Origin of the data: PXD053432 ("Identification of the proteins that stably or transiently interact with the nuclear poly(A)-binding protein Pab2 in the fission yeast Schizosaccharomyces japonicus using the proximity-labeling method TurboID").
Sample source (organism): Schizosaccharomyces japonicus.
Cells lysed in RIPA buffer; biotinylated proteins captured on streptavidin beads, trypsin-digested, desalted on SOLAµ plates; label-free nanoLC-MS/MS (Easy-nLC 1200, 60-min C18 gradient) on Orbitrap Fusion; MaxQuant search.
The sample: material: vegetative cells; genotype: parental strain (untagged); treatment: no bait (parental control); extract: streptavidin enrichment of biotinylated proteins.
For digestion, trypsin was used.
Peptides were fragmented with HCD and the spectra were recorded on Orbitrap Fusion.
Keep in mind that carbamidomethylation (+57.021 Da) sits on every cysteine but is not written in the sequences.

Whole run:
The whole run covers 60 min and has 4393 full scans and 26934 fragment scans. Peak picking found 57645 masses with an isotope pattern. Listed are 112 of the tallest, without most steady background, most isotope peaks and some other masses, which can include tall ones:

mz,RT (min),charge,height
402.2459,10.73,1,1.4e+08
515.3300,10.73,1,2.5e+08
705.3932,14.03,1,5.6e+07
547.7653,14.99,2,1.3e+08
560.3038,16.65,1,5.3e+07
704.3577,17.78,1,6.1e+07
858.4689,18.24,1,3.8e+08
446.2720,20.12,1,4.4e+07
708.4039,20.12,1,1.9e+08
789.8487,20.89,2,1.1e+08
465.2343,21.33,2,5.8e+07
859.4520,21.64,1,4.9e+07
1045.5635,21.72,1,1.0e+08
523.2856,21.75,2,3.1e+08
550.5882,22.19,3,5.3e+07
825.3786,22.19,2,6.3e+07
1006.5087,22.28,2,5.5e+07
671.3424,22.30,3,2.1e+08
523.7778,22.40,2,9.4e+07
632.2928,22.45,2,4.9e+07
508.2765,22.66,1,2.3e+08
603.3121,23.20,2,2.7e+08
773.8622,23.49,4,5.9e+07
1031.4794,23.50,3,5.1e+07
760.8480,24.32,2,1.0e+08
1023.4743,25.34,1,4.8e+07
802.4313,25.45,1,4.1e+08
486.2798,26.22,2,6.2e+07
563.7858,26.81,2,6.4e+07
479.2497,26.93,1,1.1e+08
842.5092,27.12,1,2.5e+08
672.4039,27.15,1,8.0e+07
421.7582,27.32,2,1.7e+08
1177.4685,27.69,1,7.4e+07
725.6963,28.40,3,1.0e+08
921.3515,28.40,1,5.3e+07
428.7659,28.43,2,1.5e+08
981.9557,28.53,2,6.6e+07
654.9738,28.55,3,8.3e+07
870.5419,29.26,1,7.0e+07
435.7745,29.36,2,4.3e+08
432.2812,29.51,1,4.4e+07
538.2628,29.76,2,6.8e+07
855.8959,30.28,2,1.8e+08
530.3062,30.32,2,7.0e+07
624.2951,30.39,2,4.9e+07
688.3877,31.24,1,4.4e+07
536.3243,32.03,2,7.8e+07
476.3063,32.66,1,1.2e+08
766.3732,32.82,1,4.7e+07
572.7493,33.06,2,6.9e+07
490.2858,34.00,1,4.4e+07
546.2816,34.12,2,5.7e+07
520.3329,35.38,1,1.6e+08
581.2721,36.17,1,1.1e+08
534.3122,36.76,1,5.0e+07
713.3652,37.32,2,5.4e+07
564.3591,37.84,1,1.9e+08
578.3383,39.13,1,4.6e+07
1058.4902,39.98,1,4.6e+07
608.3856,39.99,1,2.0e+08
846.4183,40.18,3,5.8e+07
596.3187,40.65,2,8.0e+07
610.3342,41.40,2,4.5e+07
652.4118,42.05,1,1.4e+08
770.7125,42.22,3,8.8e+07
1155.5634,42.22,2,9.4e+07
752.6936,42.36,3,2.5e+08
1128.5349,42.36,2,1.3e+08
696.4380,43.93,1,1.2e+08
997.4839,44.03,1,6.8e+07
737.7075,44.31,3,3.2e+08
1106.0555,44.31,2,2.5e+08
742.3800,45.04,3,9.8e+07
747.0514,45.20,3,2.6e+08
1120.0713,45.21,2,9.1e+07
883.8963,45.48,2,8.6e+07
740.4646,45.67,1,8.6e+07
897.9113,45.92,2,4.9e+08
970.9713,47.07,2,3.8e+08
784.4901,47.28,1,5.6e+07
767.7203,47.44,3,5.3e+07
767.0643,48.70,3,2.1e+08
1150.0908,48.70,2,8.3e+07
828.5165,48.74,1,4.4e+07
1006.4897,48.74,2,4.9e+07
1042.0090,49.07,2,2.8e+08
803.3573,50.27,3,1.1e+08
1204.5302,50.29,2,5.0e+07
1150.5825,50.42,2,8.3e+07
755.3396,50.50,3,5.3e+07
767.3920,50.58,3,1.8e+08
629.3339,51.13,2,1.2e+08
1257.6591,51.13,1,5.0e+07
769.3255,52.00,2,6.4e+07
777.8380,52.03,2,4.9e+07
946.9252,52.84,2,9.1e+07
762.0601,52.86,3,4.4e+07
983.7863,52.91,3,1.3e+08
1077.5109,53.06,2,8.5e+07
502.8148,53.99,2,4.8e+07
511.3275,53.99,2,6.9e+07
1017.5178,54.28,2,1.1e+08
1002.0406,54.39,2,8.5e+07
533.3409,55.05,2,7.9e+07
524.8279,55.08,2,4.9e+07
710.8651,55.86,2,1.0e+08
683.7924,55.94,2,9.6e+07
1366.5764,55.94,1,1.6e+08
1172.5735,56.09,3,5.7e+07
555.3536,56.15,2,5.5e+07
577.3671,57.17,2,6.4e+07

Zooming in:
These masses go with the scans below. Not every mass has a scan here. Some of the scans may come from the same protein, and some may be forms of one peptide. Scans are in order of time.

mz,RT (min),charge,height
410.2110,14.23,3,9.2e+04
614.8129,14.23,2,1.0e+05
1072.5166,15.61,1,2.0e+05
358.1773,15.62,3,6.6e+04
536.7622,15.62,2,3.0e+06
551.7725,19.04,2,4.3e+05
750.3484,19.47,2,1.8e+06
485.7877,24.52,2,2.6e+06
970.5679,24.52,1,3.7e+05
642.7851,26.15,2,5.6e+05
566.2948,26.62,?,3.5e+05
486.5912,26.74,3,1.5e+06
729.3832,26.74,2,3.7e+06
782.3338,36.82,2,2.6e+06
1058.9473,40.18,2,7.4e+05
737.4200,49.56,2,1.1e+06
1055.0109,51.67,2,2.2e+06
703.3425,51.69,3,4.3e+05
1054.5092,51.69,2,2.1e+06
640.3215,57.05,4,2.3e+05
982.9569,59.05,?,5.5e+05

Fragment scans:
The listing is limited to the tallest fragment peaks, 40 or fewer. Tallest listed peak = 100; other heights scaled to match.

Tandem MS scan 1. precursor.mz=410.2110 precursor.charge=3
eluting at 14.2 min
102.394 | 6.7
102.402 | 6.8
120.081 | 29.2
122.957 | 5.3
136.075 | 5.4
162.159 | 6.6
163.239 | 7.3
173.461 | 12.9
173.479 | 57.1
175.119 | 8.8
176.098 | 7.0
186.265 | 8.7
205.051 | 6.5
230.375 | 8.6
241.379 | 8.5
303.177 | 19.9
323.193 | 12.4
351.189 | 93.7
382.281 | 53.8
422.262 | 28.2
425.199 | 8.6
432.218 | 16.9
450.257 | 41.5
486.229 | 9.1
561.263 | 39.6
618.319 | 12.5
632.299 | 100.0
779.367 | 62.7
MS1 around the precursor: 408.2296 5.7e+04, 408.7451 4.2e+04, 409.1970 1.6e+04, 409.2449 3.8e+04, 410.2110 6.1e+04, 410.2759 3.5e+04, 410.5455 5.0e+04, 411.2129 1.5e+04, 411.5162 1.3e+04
Peptide matches: {"RGHVFAEEQR": "99%"}
Protein: Elongation factor 2 (eft2b, B6JXX7)
Matched peaks:
* 175.12 = y1
* 303.18 = y2
* 432.22 = y3
* 561.26 = y4
* 632.30 = y5
* 779.37 = y6
* 351.19 = b3
* 176.10 = b3^2
* 450.26 = b4
* 323.19 = a3
* 422.26 = a4
* 120.08 = imm(F)

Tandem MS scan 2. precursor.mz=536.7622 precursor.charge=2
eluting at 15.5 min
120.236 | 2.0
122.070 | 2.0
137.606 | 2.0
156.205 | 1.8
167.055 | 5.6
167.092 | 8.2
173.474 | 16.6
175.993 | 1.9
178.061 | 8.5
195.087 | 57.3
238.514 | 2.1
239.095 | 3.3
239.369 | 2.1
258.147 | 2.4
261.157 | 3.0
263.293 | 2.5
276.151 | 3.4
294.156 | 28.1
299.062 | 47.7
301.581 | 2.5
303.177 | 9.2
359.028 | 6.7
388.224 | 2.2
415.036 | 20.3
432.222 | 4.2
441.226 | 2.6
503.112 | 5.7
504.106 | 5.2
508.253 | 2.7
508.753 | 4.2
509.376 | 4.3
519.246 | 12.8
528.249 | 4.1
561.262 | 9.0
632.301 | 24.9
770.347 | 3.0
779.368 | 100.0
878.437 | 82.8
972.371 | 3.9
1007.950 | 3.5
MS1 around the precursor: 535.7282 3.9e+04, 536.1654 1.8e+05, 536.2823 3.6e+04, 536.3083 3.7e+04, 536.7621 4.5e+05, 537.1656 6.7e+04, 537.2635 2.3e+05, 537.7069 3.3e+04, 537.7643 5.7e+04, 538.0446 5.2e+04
Relative to scan 1, this peptide measures about 156.10 Da lighter. The peaks in common include scan 1's y2, y3, y4, y5 and y6. Moved by the same mass: scan 1's b3 to 195.09 (b2 here), b4 to 294.16 (b3 here).
Peptide matches: {"GHVFAEEQR": "99%"}
Protein: Elongation factor 2 (eft2b, B6JXX7)
Matched peaks:
* 303.18 = y2
* 432.22 = y3
* 561.26 = y4
* 632.30 = y5
* 779.37 = y6
* 878.44 = y7
* 508.25 = y8^2
* 195.09 = b2
* 294.16 = b3
* 441.23 = b4
* 770.35 = b7
* 167.09 = a2
* 528.25 = precursor-17^2

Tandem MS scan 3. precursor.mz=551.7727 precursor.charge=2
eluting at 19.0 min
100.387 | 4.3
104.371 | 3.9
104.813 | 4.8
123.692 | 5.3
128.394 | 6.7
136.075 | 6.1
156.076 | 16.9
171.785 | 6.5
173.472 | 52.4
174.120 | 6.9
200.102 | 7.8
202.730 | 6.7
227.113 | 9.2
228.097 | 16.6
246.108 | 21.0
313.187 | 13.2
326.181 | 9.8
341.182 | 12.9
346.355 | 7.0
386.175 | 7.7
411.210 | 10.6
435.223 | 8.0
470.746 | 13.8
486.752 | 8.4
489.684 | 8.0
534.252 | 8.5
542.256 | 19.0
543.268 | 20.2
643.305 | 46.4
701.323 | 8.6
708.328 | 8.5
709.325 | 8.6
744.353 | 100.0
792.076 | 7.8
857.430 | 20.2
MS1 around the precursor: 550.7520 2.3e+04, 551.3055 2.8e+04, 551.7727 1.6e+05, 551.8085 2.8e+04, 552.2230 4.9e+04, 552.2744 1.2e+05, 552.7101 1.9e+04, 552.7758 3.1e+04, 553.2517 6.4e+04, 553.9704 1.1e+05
Peptide matches: {"SGTLTTSEVAH": "99%"}
Protein: Elongation factor 2 (eft2b, B6JXX7)
Matched peaks:
* 156.08 = y1
* 227.11 = y2
* 326.18 = y3
* 542.26 = y5
* 643.31 = y6
* 744.35 = y7
* 857.43 = y8
* 246.11 = b3
* 470.75 = y9-18^2
* 228.10 = b3-18
* 341.18 = b4-18

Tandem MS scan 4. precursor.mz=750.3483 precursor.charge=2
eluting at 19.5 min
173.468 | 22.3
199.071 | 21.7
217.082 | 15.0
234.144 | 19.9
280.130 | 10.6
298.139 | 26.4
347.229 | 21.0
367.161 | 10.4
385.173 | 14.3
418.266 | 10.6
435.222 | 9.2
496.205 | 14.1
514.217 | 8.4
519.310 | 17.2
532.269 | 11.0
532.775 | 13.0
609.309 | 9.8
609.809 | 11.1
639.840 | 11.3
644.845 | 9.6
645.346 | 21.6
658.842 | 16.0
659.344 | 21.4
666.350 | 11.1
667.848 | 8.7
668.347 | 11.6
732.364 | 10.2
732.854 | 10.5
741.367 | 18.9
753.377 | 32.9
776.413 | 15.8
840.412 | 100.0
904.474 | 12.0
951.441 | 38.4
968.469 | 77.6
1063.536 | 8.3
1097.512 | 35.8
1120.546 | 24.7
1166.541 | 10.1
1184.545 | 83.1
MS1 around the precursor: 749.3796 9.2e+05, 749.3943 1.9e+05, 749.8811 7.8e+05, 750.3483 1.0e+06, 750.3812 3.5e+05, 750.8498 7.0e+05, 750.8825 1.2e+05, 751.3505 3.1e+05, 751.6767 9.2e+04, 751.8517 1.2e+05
Peptide matches: {"ESVSEQSSM(ox)TALSK": "99%"}
Protein: Elongation factor 2 (eft2b, B6JXX7)
Matched peaks:
* 234.14 = y2
* 347.23 = y3
* 418.27 = y4
* 519.31 = y5
* 666.35 = y6
* 753.38 = y7
* 840.41 = y8
* 968.47 = y9
* 1097.51 = y10
* 1184.55 = y11
* 217.08 = b2
* 776.41 = y8-64
* 904.47 = y9-64
* 951.44 = y9-17
* 1120.55 = y11-64
* 1166.54 = y11-18
* 199.07 = b2-18
* 298.14 = b3-18
* 385.17 = b4-18
* 514.22 = b5-18

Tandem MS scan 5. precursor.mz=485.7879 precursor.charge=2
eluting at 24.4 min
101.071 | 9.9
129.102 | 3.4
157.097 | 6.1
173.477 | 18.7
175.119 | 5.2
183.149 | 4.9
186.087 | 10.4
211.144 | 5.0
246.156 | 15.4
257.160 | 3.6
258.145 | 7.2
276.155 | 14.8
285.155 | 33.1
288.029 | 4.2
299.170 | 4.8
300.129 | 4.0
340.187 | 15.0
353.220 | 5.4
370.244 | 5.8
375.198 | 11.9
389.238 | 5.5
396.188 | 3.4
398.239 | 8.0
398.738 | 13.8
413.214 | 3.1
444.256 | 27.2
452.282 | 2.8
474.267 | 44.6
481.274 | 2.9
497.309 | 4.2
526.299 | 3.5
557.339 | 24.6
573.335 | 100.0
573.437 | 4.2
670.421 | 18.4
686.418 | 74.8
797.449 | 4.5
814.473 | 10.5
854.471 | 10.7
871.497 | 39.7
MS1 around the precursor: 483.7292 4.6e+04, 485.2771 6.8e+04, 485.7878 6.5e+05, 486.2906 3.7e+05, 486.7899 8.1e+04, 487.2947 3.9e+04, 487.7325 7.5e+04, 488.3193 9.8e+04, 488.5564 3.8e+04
Peptide matches: {"VGQIVVEAR": "99%"}
Protein: Elongation factor 2 (eft2b, B6JXX7)
Matched peaks:
* 175.12 = y1
* 246.16 = y2
* 375.20 = y3
* 474.27 = y4
* 573.34 = y5
* 686.42 = y6
* 814.47 = y7
* 871.50 = y8
* 157.10 = b2
* 285.16 = b3
* 398.24 = b4
* 497.31 = b5
* 797.45 = y7-17
* 398.74 = y7-18^2
* 854.47 = y8-17
* 129.10 = a2
* 257.16 = a3
* 370.24 = a4
* 186.09 = GQ internal
* 299.17 = GQI internal
* 101.07 = imm(Q)
Likely interfering peptide: GGGQIIPTAR (2+), giving b4 300.13, b5 413.21, y4 444.26, b6 526.30, y5 557.34, y6 670.42

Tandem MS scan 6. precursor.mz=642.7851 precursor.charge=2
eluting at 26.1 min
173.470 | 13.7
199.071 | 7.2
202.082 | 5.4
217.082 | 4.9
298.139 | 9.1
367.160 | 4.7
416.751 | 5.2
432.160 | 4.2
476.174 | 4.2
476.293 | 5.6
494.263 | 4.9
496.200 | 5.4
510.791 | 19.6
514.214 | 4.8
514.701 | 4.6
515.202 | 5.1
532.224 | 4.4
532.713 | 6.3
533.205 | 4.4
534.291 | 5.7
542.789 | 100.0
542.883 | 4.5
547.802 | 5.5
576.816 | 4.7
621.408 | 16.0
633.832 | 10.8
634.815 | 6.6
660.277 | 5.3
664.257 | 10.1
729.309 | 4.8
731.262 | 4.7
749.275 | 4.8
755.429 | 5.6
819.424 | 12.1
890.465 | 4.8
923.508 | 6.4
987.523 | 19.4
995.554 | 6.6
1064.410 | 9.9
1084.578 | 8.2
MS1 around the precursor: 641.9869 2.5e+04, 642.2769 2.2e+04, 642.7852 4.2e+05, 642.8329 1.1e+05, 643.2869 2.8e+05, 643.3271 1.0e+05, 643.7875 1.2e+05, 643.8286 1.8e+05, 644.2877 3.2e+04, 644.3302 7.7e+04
Peptide matches: {"ESVSEQSSM(ox)TAL": "80%"}
Protein: Elongation factor 2 (eft2b, B6JXX7), if the peptide is right
Matched peaks:
* 217.08 = b2
* 532.22 = b5
* 660.28 = b6
* 199.07 = b2-18
* 298.14 = b3-18
* 514.21 = b5-18
* 729.31 = b7-18
* 1064.41 = b10-18

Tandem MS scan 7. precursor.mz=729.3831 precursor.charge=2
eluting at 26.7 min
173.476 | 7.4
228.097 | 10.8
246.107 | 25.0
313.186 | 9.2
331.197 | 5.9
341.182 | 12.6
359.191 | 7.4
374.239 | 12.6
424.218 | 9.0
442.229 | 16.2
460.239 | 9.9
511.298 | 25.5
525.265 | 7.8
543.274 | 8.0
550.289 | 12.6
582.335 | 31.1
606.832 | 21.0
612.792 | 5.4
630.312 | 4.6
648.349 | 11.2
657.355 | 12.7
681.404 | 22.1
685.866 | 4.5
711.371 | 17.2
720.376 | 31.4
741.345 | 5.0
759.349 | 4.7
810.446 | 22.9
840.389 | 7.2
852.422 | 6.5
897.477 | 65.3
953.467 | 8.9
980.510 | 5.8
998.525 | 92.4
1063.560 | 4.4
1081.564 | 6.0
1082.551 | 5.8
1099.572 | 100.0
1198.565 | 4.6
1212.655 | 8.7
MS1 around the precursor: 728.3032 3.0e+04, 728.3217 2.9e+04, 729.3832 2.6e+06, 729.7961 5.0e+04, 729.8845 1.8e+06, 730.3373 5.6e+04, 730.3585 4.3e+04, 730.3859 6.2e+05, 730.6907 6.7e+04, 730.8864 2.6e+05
Against scan 3, this peptide measures about 355.22 Da heavier. Recurring here: scan 3's b3. Shifted by that mass: scan 3's y1 to 511.30 (y4 here), y2 to 582.34 (y5 here), y3 to 681.40 (y6 here), y5 to 897.48 (y8 here), y6 to 998.53 (y9 here).
Peptide matches: {"SGTLTTSEVAHNLK": "99%"}
Protein: Elongation factor 2 (eft2b, B6JXX7)
Matched peaks:
* 374.24 = y3
* 511.30 = y4
* 582.34 = y5
* 681.40 = y6
* 810.45 = y7
* 897.48 = y8
* 998.53 = y9
* 1099.57 = y10
* 550.29 = y10^2
* 1212.66 = y11
* 606.83 = y11^2
* 657.36 = y12^2
* 685.87 = y13^2
* 246.11 = b3
* 359.19 = b4
* 460.24 = b5
* 1198.57 = b12
* 980.51 = y9-18
* 1081.56 = y10-18
* 1082.55 = y10-17
* 648.35 = y12-18^2
* 228.10 = b3-18
* 341.18 = b4-18
* 442.23 = b5-18
* 543.27 = b6-18
* 630.31 = b7-18
* 759.35 = b8-18
* 331.20 = a4
* 720.38 = precursor-18^2

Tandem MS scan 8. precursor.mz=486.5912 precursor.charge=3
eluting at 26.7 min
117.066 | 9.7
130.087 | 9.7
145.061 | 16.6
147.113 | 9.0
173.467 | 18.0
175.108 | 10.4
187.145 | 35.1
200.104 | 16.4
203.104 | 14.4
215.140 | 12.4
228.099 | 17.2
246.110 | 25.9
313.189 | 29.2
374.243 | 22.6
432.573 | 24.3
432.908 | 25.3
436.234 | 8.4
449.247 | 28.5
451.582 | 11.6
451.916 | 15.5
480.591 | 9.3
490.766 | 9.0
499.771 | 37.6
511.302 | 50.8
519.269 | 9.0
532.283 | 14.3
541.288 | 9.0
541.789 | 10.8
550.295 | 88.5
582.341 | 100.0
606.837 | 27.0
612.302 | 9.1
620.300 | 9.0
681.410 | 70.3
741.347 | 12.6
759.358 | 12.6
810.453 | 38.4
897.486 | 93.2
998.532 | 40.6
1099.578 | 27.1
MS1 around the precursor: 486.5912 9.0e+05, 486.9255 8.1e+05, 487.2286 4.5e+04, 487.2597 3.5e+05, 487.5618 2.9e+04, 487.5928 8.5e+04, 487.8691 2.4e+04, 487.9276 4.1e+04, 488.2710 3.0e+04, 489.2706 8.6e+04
The same neutral mass as scan 7, at another charge and at about the same time. The peaks in common include scan 7's y5, y6, y7, y8, y9, y10, y10^2 and y11^2.
Peptide matches: {"SGTLTTSEVAHNLK": "99%"}
Protein: Elongation factor 2 (eft2b, B6JXX7)
Matched peaks:
* 147.11 = y1
* 374.24 = y3
* 511.30 = y4
* 582.34 = y5
* 681.41 = y6
* 810.45 = y7
* 897.49 = y8
* 449.25 = y8^2
* 998.53 = y9
* 499.77 = y9^2
* 1099.58 = y10
* 550.30 = y10^2
* 606.84 = y11^2
* 145.06 = b2
* 246.11 = b3
* 130.09 = y1-17
* 490.77 = y9-18^2
* 541.29 = y10-18^2
* 228.10 = b3-18
* 759.36 = b8-18
* 117.07 = a2
* 480.59 = precursor-18^3
* 175.11 = TT-28 internal
* 187.15 = TL-28 internal
* 203.10 = TT internal
* 215.14 = TL internal
* 436.23 = AHNL internal
* 541.79 = y10-18^2 M+1

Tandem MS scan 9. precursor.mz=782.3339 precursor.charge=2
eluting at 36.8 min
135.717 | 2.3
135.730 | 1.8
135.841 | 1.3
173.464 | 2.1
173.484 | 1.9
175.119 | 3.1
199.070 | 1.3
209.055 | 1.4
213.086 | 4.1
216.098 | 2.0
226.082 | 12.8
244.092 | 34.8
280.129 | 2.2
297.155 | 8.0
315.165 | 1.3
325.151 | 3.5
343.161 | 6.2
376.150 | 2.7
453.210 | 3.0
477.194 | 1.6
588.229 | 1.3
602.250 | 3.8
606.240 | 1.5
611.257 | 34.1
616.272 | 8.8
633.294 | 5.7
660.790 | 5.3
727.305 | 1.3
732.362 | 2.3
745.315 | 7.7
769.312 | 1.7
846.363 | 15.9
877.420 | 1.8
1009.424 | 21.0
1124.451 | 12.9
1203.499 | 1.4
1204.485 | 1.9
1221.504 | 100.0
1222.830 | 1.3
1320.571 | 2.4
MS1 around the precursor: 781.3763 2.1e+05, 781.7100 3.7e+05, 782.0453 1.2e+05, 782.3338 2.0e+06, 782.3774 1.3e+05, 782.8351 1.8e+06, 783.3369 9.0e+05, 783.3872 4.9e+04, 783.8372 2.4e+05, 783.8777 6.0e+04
Peptide matches: {"ENVPDYTEYYDR": "99%"}
Protein: Elongation factor 2 (eft2b, B6JXX7)
Matched peaks:
* 175.12 = y1
* 453.21 = y3
* 616.27 = y4
* 745.32 = y5
* 846.36 = y6
* 1009.42 = y7
* 1124.45 = y8
* 1221.50 = y9
* 611.26 = y9^2
* 1320.57 = y10
* 660.79 = y10^2
* 244.09 = b2
* 343.16 = b3
* 727.31 = y5-18
* 1203.50 = y9-18
* 1204.49 = y9-17
* 602.25 = y9-18^2
* 226.08 = b2-18
* 325.15 = b3-18
* 216.10 = a2
* 315.17 = a3
* 213.09 = PD internal
* 376.15 = PDY internal
* 477.19 = PDYT internal
* 606.24 = PDYTE internal

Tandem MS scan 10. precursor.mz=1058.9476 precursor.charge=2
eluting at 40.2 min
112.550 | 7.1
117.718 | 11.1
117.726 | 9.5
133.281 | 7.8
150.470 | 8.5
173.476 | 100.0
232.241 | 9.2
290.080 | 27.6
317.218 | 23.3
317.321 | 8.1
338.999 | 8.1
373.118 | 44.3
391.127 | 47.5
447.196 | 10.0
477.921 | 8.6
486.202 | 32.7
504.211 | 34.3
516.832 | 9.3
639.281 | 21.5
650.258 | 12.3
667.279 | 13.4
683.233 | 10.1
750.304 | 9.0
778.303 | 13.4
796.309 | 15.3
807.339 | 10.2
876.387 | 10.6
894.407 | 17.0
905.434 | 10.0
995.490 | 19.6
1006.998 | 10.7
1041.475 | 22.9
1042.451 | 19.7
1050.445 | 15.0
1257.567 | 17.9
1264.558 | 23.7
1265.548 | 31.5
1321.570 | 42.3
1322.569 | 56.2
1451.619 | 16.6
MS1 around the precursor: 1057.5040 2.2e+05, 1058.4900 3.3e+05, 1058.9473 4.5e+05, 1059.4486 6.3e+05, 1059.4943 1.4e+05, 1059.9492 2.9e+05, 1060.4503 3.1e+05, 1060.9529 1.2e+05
Peptide matches: {"CETLYEGPM(ox)DDECAIGIK": "90%"}
Protein: Elongation factor 2 (eft2b, B6JXX7)
Matched peaks:
* 317.22 = y3
* 905.43 = y8
* 1264.56 = y11
* 1321.57 = y12
* 807.34 = y14^2
* 290.08 = b2
* 391.13 = b3
* 504.21 = b4
* 667.28 = b5
* 796.31 = b6
* 1257.57 = y12-64
* 373.12 = b3-18
* 486.20 = b4-18
* 778.30 = b6-18
* 639.28 = a5
* 1050.45 = precursor-17^2
* 1322.57 = y12 M+1

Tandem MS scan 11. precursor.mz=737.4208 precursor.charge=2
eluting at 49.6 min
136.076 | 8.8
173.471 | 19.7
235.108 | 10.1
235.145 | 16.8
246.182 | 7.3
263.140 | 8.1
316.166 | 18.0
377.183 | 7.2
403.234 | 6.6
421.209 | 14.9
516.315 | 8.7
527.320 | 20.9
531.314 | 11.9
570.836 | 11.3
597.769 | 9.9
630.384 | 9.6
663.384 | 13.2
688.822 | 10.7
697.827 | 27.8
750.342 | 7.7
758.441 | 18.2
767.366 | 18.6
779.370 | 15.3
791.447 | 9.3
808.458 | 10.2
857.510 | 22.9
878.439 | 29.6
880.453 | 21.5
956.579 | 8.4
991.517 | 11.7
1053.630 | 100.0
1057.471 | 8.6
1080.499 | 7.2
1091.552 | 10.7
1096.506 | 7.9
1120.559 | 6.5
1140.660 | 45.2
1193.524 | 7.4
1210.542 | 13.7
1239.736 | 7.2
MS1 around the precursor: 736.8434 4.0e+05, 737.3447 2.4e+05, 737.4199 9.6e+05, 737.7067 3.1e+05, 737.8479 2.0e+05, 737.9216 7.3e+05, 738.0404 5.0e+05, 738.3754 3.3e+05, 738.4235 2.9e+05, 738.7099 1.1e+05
Peptide matches: {"FSVSPVVQVAVDVK": "99%"}
Protein: Elongation factor 2 (eft2b, B6JXX7)
Matched peaks:
* 246.18 = y2
* 531.31 = y5
* 630.38 = y6
* 758.44 = y7
* 857.51 = y8
* 956.58 = y9
* 1053.63 = y10
* 527.32 = y10^2
* 1140.66 = y11
* 570.84 = y11^2
* 1239.74 = y12
* 235.11 = b2
* 421.21 = b4
* 316.17 = b3-18
Likely interfering peptide: LGEHNIDVLEGNEQFINAAK (3+), giving y5 516.32, y6 663.38, b7 779.37, y7 791.45, b8 878.44, b9 991.52, y10 1091.55, b10 1120.56

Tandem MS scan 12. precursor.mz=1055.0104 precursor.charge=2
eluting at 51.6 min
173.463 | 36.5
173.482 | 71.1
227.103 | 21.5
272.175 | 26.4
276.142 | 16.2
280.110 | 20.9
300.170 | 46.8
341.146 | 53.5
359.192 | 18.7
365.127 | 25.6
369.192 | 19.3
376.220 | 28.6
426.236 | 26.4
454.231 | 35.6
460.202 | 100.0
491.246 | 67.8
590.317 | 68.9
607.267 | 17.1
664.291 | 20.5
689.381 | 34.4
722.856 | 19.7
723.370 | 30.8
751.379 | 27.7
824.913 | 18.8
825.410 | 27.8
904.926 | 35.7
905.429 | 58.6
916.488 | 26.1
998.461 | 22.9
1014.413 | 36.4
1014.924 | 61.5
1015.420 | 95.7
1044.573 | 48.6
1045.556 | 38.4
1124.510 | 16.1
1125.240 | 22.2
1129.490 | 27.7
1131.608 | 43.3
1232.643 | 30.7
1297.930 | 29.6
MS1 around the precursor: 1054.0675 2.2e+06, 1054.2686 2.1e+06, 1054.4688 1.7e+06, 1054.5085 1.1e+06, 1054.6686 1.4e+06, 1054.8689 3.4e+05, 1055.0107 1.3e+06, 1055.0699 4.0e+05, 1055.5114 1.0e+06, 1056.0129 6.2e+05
Peptide matches: {"IWCFGPDTSGANLVVDQTK selected as M+1": "99%"}
Protein: Elongation factor 2 (eft2b, B6JXX7)
Matched peaks:
* 376.22 = y3
* 491.25 = y4
* 590.32 = y5
* 689.38 = y6
* 1044.57 = y10
* 1131.61 = y11
* 1232.64 = y12
* 722.86 = y14^2
* 751.38 = y15^2
* 824.91 = y16^2
* 904.93 = y17^2
* 300.17 = b2
* 460.20 = b3
* 607.27 = b4
* 664.29 = b5
* 359.19 = y3-17
* 272.18 = a2
* 365.13 = CFG internal
* 825.41 = y16^2 M+1
* 905.43 = y17^2 M+1

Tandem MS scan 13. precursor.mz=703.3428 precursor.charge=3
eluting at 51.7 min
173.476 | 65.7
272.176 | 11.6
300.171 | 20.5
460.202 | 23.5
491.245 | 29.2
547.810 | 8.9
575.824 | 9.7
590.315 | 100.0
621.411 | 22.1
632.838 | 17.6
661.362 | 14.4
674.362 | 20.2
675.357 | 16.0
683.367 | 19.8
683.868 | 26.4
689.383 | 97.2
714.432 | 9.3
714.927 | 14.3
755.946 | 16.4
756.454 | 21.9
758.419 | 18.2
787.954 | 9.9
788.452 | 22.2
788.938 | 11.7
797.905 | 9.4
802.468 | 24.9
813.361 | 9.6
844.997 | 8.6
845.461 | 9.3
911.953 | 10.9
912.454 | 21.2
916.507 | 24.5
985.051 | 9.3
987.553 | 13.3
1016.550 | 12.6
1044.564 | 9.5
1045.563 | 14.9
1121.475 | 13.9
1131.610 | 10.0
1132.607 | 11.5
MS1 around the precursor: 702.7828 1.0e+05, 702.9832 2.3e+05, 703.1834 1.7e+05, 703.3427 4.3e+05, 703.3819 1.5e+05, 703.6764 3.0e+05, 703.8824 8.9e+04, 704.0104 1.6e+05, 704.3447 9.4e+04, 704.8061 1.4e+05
Peptide matches: {"IWCFGPDTSGANLVVDQTK": "99%"}
Protein: Elongation factor 2 (eft2b, B6JXX7)
Matched peaks:
* 491.25 = y4
* 590.32 = y5
* 689.38 = y6
* 802.47 = y7
* 916.51 = y8
* 987.55 = y9
* 1044.56 = y10
* 1131.61 = y11
* 300.17 = b2
* 460.20 = b3
* 1121.48 = b10
* 272.18 = a2
* 1132.61 = y11 M+1

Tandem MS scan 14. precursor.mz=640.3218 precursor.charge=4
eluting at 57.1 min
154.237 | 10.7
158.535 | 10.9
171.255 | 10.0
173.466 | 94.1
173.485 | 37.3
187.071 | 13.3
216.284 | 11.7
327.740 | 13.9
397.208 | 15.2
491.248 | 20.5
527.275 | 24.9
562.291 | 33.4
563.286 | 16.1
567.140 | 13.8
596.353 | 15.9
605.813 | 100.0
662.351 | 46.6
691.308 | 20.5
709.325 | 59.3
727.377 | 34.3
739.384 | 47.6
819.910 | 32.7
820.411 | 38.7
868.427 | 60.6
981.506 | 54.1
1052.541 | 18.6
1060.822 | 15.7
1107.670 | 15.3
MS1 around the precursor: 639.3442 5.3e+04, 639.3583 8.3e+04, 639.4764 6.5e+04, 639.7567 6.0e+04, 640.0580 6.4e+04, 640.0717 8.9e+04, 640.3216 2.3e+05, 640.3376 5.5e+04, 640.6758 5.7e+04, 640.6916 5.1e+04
Peptide matches: {"IFM(ox)TAEPLGEELSAAIESGHVSPR selected as M+1": "90%"}
Protein: Elongation factor 2 (eft2b, B6JXX7)
Matched peaks:
* 739.38 = y7
* 868.43 = y8
* 981.51 = y9
* 1052.54 = y10
* 562.29 = y11^2
* 605.81 = y12^2
* 662.35 = y13^2
* 819.91 = y16^2
* 709.33 = b6
* 691.31 = b6-18
* 187.07 = GE internal
* 397.21 = EPLG internal
* 820.41 = y16^2 M+1

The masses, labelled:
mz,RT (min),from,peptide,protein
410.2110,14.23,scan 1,RGHVFAEEQR,eft2b
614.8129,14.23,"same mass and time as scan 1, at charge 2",RGHVFAEEQR,eft2b
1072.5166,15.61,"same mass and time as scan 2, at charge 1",GHVFAEEQR,eft2b
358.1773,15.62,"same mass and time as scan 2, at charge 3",GHVFAEEQR,eft2b
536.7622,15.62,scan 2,GHVFAEEQR,eft2b
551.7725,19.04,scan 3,SGTLTTSEVAH,eft2b
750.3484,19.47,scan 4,ESVSEQSSM(ox)TALSK,eft2b
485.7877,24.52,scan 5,VGQIVVEAR,eft2b
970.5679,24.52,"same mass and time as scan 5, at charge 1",VGQIVVEAR,eft2b
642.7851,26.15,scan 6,ESVSEQSSM(ox)TAL (uncertain),"eft2b, if the peptide is right"
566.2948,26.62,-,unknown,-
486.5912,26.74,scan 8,SGTLTTSEVAHNLK,eft2b
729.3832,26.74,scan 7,SGTLTTSEVAHNLK,eft2b
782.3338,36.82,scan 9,ENVPDYTEYYDR,eft2b
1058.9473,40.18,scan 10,CETLYEGPM(ox)DDECAIGIK,eft2b
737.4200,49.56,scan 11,FSVSPVVQVAVDVK,eft2b
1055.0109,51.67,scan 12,IWCFGPDTSGANLVVDQTK selected as M+1,eft2b
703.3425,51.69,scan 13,IWCFGPDTSGANLVVDQTK,eft2b
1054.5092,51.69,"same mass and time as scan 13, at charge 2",IWCFGPDTSGANLVVDQTK,eft2b
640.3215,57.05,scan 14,IFM(ox)TAEPLGEELSAAIESGHVSPR selected as M+1,eft2b
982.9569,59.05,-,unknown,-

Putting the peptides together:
- Scans 1, 2, 3, 4, 5, 7, 8, 9, 10, 11, 12, 13 and 14: 11 peptides of Elongation factor 2 (eft2b, B6JXX7). These scans cover residues 353-370, 466-479, 483-496, 565-578, 586-609, 633-651, 751-760, 815-823 and 830-841 of its 842 residues. Scan 6 may belong here too.